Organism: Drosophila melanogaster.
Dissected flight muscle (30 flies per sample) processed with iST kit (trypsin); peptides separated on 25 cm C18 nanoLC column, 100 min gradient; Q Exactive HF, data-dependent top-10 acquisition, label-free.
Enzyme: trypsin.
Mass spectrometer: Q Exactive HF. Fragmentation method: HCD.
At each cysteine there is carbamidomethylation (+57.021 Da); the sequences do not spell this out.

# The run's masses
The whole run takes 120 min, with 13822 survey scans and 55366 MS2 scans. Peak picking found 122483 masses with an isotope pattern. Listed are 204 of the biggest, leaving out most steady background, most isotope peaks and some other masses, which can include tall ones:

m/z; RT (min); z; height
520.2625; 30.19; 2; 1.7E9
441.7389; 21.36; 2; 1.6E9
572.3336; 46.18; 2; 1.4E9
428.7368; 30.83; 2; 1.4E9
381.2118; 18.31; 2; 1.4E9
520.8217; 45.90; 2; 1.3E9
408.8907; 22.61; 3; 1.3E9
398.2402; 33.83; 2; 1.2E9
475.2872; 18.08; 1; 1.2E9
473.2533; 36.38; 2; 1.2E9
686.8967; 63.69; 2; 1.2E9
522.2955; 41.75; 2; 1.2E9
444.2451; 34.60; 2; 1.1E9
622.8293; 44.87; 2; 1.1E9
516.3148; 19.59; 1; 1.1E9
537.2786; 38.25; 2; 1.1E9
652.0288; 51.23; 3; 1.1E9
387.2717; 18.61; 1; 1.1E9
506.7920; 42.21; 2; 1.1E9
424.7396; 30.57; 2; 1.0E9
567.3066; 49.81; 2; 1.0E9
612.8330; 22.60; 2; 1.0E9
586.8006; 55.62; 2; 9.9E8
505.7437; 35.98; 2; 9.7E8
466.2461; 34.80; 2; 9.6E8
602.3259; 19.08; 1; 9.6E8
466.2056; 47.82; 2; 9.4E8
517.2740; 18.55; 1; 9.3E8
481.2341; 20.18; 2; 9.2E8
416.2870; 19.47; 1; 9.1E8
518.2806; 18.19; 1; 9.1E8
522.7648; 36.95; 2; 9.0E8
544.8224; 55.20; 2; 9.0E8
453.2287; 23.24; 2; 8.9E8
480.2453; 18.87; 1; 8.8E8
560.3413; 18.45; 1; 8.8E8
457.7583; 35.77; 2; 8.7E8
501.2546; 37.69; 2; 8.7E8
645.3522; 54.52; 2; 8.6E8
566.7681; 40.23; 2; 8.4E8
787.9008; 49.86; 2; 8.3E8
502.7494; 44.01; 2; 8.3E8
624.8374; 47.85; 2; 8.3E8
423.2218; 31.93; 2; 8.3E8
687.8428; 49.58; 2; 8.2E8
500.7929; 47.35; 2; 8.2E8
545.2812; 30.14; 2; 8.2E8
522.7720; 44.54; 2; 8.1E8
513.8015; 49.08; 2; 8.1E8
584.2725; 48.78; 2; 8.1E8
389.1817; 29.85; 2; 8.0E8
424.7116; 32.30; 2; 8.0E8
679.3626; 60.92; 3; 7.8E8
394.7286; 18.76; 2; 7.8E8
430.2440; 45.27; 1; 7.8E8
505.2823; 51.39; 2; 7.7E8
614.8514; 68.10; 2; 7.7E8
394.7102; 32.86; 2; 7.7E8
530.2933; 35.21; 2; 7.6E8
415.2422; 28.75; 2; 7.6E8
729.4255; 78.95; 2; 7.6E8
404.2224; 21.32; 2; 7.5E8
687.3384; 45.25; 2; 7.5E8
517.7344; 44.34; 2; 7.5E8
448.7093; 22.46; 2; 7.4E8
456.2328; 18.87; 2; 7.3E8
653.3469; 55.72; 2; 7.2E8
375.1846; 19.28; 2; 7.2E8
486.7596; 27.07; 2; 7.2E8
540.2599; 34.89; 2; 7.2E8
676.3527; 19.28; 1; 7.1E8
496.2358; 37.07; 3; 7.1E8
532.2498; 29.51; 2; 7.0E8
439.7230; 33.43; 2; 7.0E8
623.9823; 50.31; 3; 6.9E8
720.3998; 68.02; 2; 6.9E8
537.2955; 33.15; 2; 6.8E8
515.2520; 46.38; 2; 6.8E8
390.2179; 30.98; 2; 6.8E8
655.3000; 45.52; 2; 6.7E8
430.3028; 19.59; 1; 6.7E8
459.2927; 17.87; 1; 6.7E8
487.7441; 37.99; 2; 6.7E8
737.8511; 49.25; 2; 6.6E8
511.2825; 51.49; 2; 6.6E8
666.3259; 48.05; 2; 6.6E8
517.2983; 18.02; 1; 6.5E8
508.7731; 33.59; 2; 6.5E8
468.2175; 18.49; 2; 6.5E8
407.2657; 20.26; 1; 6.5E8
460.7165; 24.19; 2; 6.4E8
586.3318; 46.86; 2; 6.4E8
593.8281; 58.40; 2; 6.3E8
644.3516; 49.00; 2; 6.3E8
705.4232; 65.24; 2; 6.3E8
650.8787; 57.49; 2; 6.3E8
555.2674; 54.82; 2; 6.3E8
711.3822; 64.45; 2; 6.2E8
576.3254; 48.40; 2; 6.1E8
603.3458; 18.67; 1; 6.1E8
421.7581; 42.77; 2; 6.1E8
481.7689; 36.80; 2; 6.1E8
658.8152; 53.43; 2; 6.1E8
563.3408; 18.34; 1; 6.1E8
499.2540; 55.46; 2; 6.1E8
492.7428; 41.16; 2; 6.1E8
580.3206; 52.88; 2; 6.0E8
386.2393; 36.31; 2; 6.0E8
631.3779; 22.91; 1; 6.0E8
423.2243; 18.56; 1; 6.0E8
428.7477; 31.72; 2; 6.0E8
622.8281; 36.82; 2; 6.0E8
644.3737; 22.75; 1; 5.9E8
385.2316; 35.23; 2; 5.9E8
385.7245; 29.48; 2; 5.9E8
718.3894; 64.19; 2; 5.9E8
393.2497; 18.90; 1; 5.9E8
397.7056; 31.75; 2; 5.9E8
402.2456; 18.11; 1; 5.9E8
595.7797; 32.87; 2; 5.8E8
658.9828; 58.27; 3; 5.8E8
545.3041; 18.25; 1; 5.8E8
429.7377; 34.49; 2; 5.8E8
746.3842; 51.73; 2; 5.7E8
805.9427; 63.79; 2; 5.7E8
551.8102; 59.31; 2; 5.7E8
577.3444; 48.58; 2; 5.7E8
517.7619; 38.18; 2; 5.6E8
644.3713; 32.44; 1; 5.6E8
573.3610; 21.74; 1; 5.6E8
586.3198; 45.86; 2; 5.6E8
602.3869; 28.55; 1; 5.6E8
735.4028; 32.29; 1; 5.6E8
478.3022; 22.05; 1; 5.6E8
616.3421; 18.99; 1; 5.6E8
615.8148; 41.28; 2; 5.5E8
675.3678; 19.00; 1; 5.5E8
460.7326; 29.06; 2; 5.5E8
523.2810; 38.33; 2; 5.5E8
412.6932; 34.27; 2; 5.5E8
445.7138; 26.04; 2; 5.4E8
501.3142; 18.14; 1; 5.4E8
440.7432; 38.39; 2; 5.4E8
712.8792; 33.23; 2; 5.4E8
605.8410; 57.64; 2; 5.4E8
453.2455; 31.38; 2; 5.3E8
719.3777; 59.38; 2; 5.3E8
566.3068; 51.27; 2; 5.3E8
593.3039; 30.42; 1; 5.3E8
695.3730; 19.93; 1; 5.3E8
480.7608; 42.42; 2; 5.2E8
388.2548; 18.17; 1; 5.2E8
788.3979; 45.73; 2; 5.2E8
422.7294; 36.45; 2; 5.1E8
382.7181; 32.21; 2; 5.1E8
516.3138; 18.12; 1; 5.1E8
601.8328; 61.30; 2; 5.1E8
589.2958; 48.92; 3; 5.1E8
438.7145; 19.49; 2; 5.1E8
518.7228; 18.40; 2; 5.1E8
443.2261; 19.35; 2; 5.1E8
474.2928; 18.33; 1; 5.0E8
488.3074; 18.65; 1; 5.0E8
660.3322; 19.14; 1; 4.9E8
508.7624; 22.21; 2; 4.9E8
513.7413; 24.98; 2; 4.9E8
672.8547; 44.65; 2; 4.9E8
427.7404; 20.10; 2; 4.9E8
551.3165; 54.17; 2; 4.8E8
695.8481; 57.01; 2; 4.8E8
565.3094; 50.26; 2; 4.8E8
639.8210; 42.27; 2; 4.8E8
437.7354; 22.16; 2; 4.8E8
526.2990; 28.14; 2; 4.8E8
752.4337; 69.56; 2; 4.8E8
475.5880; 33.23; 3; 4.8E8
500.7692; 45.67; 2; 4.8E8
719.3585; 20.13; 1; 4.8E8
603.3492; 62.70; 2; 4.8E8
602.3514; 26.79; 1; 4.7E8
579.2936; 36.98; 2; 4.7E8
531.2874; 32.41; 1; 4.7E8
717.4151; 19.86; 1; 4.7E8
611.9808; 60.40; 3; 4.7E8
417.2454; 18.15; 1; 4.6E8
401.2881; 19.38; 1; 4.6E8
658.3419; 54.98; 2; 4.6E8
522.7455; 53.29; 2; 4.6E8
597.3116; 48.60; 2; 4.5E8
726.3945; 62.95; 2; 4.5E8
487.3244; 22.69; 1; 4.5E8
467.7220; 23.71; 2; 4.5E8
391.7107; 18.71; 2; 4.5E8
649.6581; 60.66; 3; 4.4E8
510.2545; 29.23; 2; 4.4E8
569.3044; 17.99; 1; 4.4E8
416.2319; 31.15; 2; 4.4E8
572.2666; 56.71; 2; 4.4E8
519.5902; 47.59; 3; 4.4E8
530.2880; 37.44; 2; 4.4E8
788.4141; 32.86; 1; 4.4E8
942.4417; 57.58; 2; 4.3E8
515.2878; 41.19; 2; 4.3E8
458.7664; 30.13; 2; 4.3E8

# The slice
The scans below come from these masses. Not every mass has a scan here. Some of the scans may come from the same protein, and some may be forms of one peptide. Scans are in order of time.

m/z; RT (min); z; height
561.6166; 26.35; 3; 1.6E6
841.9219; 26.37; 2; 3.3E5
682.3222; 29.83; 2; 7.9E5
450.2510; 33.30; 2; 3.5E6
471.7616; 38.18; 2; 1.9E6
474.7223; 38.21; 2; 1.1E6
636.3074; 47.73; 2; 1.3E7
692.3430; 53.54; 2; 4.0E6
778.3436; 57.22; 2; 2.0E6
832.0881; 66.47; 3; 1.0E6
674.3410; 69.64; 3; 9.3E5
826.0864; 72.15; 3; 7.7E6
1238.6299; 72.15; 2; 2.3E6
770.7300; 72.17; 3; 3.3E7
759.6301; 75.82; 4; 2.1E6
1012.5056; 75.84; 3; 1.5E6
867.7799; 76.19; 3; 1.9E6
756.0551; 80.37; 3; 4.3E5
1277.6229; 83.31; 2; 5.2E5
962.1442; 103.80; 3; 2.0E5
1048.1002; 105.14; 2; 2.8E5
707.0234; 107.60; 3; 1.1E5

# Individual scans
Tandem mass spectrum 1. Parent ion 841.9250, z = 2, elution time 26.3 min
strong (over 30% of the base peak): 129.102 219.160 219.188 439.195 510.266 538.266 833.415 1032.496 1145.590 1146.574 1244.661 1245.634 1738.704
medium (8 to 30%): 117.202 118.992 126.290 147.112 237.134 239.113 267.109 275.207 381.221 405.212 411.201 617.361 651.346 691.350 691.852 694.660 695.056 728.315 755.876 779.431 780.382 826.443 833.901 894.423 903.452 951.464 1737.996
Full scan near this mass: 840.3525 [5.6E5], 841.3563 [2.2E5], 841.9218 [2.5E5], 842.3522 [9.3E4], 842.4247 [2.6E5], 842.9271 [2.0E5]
Annotation:
- y1-H2O, 129.102
- y1, 147.112
- HV internal, 237.134
- EH-CO internal, 239.113
- EH internal, 267.109
- y2, 275.207
- a4, 411.201
- b4, 439.195
- a5, 510.266
- b5, 538.266
- b6, 651.346
- y11 2+, 691.350
- y11 2+ iso1, 691.852
- y12 2+, 755.876
- b7, 780.382
- parent-NH3 2+, 833.415
- b8, 894.423
- y7, 903.452
- y8, 1032.496
- y9, 1145.590
- y10, 1244.661
Peptide call: TAEHVIENQEEQKK [99%]
Protein: Large ribosomal subunit protein bL19m (mRpL19, Q9VHN6)

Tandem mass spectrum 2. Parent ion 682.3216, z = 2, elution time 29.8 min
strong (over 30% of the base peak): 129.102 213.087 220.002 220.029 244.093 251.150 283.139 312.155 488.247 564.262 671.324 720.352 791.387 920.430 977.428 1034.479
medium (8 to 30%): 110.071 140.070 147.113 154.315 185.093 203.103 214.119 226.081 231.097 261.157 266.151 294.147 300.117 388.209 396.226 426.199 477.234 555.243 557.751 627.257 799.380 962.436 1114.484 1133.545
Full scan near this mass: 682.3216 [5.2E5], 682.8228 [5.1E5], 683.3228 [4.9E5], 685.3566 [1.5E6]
Annotation:
- y1-H2O, 129.102
- y1, 147.113
- a2, 203.103
- b2-H2O, 213.087
- VN internal, 214.119
- NE-H2O internal, 226.081
- b2, 231.097
- NE internal, 244.093
- y2, 261.157
- b3-H2O, 312.155
- b4-H2O, 426.199
- y4, 477.234
- b5-H2O, 555.243
- y5, 564.262
- b6-NH3, 627.257
- y7, 720.352
- y8, 791.387
- y9, 920.430
- y10, 1034.479
- y11, 1133.545
Peptide call: ETVNEAGVSSENK [99%]
Protein: MIP02843p (CG8776-RE, C0PTW4)
Looks chimeric with: LHHWSTDPSER/2 at m/z 682.82, with b2 251.150, b3 388.209, y4 488.247, y8 977.428, y9 1114.484

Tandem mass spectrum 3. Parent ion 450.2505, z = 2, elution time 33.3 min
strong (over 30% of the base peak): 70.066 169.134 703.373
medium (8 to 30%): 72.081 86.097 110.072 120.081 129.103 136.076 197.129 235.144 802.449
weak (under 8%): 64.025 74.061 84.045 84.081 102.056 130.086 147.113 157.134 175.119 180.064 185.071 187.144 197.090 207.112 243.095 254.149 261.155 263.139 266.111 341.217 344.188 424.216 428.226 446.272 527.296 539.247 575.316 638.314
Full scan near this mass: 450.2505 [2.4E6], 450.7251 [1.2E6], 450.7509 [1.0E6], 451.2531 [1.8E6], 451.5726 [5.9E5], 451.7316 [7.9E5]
Annotation: none made
Peptide call: none found

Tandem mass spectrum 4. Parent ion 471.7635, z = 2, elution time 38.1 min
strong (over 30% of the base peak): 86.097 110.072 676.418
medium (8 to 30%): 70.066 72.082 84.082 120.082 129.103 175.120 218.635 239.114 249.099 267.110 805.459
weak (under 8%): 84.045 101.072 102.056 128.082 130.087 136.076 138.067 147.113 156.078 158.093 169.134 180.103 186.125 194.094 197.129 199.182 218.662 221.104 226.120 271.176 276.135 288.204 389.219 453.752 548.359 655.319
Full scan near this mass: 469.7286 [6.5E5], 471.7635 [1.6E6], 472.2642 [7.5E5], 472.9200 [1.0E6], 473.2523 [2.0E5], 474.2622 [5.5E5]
Annotation:
- immonium E-H2O, 84.045
- immonium L/I, 86.097
- immonium E, 102.056
- immonium H, 110.072
- immonium F, 120.082
- y1-NH3, 158.093
- y1, 175.120
- a2, 239.114
- b2-H2O, 249.099
- b2, 267.110
- y2-NH3, 271.176
- GAF internal, 276.135
- y2, 288.204
- GAFL internal, 389.219
- y4, 548.359
- b6, 655.319
- y6, 676.418
- y7, 805.459
Peptide call: HEGAFLIR [99%]
Protein: Growth factor receptor-bound protein 2 (drk, Q08012)

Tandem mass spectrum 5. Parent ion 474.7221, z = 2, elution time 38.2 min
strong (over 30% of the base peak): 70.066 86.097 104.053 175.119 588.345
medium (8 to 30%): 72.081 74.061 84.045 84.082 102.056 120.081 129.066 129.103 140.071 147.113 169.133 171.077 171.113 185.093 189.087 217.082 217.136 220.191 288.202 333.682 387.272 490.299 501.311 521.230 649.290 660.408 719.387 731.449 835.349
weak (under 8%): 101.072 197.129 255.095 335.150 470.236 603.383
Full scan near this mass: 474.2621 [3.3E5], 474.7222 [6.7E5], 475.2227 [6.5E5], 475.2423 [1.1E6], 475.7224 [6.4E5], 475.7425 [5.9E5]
Annotation:
- immonium E-H2O, 84.045
- immonium L/I, 86.097
- immonium Q, 101.072
- immonium E, 102.056
- b2, 171.113
- y1, 175.119
- y2, 335.150
- y3, 521.230
- y4, 649.290
- y6, 835.349
Peptide call: LGEQWCR [99%]
Protein: ribose-5-phosphate isomerase (CG30410, A9UNB7)
Looks chimeric with: ETMSNVLR/2 at m/z 475.24, with y2 288.202, y3 387.272, y4 501.311, y5 588.345, y6 719.387

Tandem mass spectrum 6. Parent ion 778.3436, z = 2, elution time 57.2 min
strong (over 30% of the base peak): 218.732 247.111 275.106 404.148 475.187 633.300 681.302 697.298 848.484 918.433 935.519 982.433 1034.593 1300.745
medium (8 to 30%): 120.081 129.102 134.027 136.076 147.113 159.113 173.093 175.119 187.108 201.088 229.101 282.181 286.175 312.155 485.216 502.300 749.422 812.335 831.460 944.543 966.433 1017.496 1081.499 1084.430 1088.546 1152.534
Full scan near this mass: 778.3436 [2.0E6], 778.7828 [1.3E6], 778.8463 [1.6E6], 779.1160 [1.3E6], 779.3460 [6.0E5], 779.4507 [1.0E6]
Annotation:
- immonium Y, 136.076
- y1, 175.119
- y8, 1084.430
Peptide call: ILNMEDDSNWYR [60%] / none of these [40%]
Protein: Growth factor receptor-bound protein 2 (drk, Q08012), if the peptide is right

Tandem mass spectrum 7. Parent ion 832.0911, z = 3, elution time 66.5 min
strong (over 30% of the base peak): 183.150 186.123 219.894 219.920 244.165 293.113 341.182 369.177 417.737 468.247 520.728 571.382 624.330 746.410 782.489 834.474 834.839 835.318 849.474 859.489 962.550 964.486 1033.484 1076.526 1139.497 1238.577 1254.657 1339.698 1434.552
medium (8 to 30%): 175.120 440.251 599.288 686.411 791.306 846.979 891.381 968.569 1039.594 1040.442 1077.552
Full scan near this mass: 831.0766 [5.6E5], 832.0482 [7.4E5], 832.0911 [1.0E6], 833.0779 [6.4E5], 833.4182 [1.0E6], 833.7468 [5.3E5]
Annotation:
- a2, 186.123
- b9 2+, 520.728
- y5, 571.382
- y6, 686.411
- y7, 849.474
- y8, 962.550
- b9, 1040.442
- b10, 1139.497
- b11, 1238.577
- y10, 1254.657
Peptide call: NVIDHQGM[Oxidation]EVVYELYDPTILK picked at isotope +2 [90%]
Protein: Large ribosomal subunit protein bL19m (mRpL19, Q9VHN6)

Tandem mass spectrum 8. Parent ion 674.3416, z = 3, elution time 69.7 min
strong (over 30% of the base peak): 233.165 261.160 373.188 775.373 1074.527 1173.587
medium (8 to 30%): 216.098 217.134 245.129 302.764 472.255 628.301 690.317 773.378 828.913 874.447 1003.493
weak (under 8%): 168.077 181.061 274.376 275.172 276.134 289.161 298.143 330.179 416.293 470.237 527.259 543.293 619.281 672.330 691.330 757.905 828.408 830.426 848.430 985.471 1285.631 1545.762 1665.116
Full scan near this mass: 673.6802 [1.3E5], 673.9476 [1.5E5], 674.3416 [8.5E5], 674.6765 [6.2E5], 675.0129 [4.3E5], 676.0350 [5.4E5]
Annotation: none made
Peptide call: none found

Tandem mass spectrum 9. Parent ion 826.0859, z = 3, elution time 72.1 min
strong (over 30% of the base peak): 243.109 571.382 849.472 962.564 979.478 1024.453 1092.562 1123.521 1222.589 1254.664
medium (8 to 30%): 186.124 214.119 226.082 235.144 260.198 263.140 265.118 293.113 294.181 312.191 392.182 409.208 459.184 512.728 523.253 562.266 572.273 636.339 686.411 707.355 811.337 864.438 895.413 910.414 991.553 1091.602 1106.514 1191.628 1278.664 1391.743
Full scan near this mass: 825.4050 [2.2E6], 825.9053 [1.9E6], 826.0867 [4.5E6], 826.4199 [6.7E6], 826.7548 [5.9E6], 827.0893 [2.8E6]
Annotation:
- a2, 186.124
- b2, 214.119
- VY-CO internal, 235.144
- y2, 260.198
- VY internal, 263.140
- YE-CO internal, 265.118
- YE internal, 293.113
- PTI-H2O internal, 294.181
- PTI internal, 312.191
- VYE internal, 392.182
- b9 2+, 512.728
- b10 2+, 562.266
- y5, 571.382
- y6, 686.411
- b6, 707.355
- y7, 849.472
- b8, 895.413
- y8, 962.564
- b9, 1024.453
- y9, 1091.602
- b10, 1123.521
- b11, 1222.589
- y10, 1254.664
Peptide call: NVIDHQGMEVVYELYDPTILK [99%]
Protein: Large ribosomal subunit protein bL19m (mRpL19, Q9VHN6)

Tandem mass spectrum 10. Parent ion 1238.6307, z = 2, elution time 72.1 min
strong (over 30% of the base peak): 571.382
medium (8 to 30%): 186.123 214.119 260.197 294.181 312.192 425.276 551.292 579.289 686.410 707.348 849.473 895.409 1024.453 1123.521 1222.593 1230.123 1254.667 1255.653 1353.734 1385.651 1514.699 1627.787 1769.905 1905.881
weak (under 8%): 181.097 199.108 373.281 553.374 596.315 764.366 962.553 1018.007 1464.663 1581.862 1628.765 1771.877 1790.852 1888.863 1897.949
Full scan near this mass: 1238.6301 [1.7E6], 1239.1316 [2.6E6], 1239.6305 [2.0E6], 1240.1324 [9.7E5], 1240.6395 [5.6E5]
Same neutral mass as scan 9, at another charge and at about the same time. Shared peaks include that scan's b10, b11, y2, y5, y6, y7, y8 and y10.
Annotation:
- PT-H2O internal, 181.097
- a2, 186.123
- PT internal, 199.108
- b2, 214.119
- y2, 260.197
- PTI-H2O internal, 294.181
- PTI internal, 312.192
- y3, 373.281
- PTIL internal, 425.276
- a5, 551.292
- y5-H2O, 553.374
- y5, 571.382
- b5, 579.289
- y6, 686.410
- b6, 707.348
- b7, 764.366
- y7, 849.473
- b8, 895.409
- y8, 962.553
- y17 2+, 1018.007
- b9, 1024.453
- b10, 1123.521
- b11, 1222.593
- parent-NH3 2+, 1230.123
- y10, 1254.667
- y11, 1353.734
- b12, 1385.651
- b13, 1514.699
- b14, 1627.787
- y15, 1769.905
- b15, 1790.852
- b16-NH3, 1888.863
- y16, 1897.949
- b16, 1905.881
Peptide call: NVIDHQGMEVVYELYDPTILK [99%]
Protein: Large ribosomal subunit protein bL19m (mRpL19, Q9VHN6)

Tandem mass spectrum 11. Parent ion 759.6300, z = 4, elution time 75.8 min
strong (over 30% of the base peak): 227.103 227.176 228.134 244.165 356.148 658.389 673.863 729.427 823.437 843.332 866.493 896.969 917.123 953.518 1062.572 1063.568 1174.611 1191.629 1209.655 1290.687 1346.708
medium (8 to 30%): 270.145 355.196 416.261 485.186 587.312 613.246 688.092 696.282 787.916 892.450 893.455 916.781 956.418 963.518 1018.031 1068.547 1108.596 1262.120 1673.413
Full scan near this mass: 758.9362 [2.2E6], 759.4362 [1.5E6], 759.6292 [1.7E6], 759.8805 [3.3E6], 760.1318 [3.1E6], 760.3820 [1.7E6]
Annotation:
- PE internal, 227.103
- b3-H2O, 270.145
- y3, 416.261
- PEEE internal, 485.186
- PEEEQ internal, 613.246
- y5, 658.389
- y11 2+, 673.863
- y6, 729.427
- y13 2+, 787.916
- y14 2+, 823.437
- y7, 866.493
- y15 2+, 896.969
- y23 3+, 916.781
- y23 3+ iso1, 917.123
- y16 2+, 953.518
- y17 2+, 1018.031
- y18 2+, 1068.547
- y9, 1108.596
- y10-H2O, 1191.629
- y10, 1209.655
- y11, 1346.708
Peptide call: SSIPEEEQTEIFAEVHTELHALELQR [99%]
Protein: Large ribosomal subunit protein bL19m (mRpL19, Q9VHN6)

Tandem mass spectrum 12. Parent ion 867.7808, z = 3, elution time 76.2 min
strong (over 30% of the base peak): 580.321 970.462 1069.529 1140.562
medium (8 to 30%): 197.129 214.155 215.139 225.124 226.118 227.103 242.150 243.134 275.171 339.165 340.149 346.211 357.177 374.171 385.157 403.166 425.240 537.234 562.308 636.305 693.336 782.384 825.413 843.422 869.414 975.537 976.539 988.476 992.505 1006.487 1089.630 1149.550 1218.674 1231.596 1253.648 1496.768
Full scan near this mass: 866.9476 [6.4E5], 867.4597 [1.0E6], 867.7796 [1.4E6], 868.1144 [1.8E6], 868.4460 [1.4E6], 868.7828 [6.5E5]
Annotation:
- a2, 214.155
- b2-NH3, 225.124
- PE internal, 227.103
- b2, 242.150
- y3, 275.171
- b3-H2O, 339.165
- b3-NH3, 340.149
- y4, 346.211
- b3, 357.177
- PEF internal, 374.171
- PEFY internal, 537.234
- y6, 580.321
- PEFYV internal, 636.305
- y8, 782.384
- b7-H2O, 825.413
- b7, 843.422
- y9, 869.414
- y10, 970.462
- b8-H2O, 988.476
- b8, 1006.487
- y11, 1069.529
- y12, 1140.562
- b11-H2O, 1231.596
- y13, 1253.648
- y16, 1496.768
Peptide call: QIDLPEFYVGSVLAVTSSDPHAAGK [99%]
Protein: Large ribosomal subunit protein bL19m (mRpL19, Q9VHN6)

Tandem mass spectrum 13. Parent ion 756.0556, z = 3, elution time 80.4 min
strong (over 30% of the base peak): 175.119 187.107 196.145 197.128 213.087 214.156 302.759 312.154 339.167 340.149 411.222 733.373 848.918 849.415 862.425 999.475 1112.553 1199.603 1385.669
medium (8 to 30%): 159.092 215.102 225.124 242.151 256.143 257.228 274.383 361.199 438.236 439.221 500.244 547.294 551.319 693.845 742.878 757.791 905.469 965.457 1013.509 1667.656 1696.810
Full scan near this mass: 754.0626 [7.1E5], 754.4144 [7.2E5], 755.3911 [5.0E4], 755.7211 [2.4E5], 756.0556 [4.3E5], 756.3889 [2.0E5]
Annotation:
- immonium W, 159.092
- y1, 175.119
- SV internal, 187.107
- PD internal, 213.087
- a2, 214.156
- DV internal, 215.102
- b2-NH3, 225.124
- b2, 242.151
- PDV internal, 312.154
- b3-H2O, 339.167
- b3-NH3, 340.149
- y2, 361.199
- b4-H2O, 438.236
- b4-NH3, 439.221
- y7 2+, 500.244
- y4, 547.294
- b5-H2O, 551.319
- b12-NH3 2+, 693.845
- y5, 733.373
- y11 2+, 742.878
- y13 2+, 848.918
- y13 2+ iso1, 849.415
- y6, 862.425
- y14 2+, 905.469
- y7, 999.475
- y8, 1112.553
- y9, 1199.603
- y10, 1385.669
- y13, 1696.810
Peptide call: QLDVLPDVWSLHEWSVWR picked at isotope +1 [99%]
Protein: GH04973p (Dmel\CG10194, Q9VIV6)

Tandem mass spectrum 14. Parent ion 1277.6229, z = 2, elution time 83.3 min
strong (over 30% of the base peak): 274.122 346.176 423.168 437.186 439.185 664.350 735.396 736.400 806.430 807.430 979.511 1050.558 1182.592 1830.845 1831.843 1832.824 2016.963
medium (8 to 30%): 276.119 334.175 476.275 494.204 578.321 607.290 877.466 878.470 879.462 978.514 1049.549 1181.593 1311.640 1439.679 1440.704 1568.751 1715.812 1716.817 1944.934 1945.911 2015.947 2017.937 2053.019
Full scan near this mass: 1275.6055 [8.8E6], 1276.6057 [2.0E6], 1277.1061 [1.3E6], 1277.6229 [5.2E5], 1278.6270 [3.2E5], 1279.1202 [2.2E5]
Annotation:
- b8-H2O, 878.470
- y17, 2053.019
Peptide call: SVEWPVVVDLFFYRDPEEAEK [60%] / SQYTTMHRPPNNVQYNQSLFK picked at isotope +1 [5%] / none of these [35%]
Protein: Small ribosomal subunit protein uS2 (sta, P38979), if the peptide is right

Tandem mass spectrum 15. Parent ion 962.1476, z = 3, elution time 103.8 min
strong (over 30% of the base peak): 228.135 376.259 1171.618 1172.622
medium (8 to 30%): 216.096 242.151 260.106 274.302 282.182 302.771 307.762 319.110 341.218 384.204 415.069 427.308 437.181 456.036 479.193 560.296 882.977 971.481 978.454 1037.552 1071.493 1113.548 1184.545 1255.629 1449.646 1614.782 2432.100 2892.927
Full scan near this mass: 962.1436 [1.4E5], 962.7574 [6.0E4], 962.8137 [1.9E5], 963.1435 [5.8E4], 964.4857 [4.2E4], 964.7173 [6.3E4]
Annotation:
- IAG internal, 242.151
- b2, 260.106
- y5, 560.296
- y17 2+, 971.481
- y9, 1071.493
- b11, 1171.618
- b11 iso1, 1172.622
- y11, 1255.629
- y14, 1614.782
Peptide call: MQSEIAGLLVEVMDIALHCVDGNELK [90%]
Protein: Rabconnectin-3B, isoform A (Rbcn-3B, Q9W543)

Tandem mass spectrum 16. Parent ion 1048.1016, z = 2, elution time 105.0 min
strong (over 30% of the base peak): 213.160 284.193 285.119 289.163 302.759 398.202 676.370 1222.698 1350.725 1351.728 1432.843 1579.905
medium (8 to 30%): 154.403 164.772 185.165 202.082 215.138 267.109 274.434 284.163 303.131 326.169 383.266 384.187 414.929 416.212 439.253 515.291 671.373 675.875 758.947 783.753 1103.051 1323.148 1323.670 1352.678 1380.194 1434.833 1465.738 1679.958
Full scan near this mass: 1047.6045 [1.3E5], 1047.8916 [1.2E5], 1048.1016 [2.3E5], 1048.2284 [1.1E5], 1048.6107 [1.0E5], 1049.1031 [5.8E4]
Annotation:
- IV-CO internal, 185.165
- b2, 202.082
- IV internal, 213.160
- TI internal, 215.138
- b3-H2O, 285.119
- b3, 303.131
- PID internal, 326.169
- b4-H2O, 398.202
- b4, 416.212
- LPID internal, 439.253
- y5, 671.373
- y10, 1222.698
- y12, 1432.843
- y13, 1579.905
Peptide call: NSTIVFPLPIDLITYFLK picked at isotope +1 [90%]
Protein: Band 7 protein CG42540 (CG42540, Q9VZA4)

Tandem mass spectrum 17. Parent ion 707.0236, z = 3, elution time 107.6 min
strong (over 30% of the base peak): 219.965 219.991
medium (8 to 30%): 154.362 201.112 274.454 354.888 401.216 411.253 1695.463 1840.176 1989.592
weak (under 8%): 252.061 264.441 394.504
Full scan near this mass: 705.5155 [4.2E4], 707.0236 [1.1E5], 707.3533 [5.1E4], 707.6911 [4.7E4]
Annotation: none made
Peptide call: unassigned

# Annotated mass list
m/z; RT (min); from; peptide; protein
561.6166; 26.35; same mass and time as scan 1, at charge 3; TAEHVIENQEEQKK; mRpL19
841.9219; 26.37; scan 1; TAEHVIENQEEQKK; mRpL19
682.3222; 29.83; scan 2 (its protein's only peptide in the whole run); ETVNEAGVSSENK; MIP02843p (C0PTW4) (rests on one peptide)
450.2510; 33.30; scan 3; not assigned; -
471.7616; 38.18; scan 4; HEGAFLIR; drk
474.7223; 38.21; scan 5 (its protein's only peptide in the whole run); LGEQWCR; ribose-5-phosphate isomerase (A9UNB7) (rests on one peptide)
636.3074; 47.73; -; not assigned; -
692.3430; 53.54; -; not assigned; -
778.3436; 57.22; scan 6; ILNMEDDSNWYR (uncertain); drk, if the peptide is right
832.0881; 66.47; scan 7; NVIDHQGM[Oxidation]EVVYELYDPTILK picked at isotope +2; mRpL19
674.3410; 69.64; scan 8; not assigned; -
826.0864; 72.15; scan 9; NVIDHQGMEVVYELYDPTILK; mRpL19
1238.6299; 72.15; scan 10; NVIDHQGMEVVYELYDPTILK; mRpL19
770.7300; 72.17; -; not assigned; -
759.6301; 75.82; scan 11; SSIPEEEQTEIFAEVHTELHALELQR; mRpL19
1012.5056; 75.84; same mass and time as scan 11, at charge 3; SSIPEEEQTEIFAEVHTELHALELQR; mRpL19
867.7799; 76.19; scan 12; QIDLPEFYVGSVLAVTSSDPHAAGK; mRpL19
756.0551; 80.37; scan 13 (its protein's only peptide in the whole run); QLDVLPDVWSLHEWSVWR picked at isotope +1; GH04973p (Q9VIV6) (rests on one peptide)
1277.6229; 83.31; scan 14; SVEWPVVVDLFFYRDPEEAEK (uncertain); sta, if the peptide is right
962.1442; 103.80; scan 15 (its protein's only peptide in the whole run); MQSEIAGLLVEVMDIALHCVDGNELK; Rbcn-3B (rests on one peptide)
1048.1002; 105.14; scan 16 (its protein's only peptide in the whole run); NSTIVFPLPIDLITYFLK picked at isotope +1; CG42540 (rests on one peptide)
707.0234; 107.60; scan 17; not assigned; -

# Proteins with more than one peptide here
- Scans 1, 7, 9, 10, 11 and 12: 4 peptides of Large ribosomal subunit protein bL19m (mRpL19, Q9VHN6). These scans cover residues 28-41, 96-120, 144-164 and 265-290 of its 306 residues.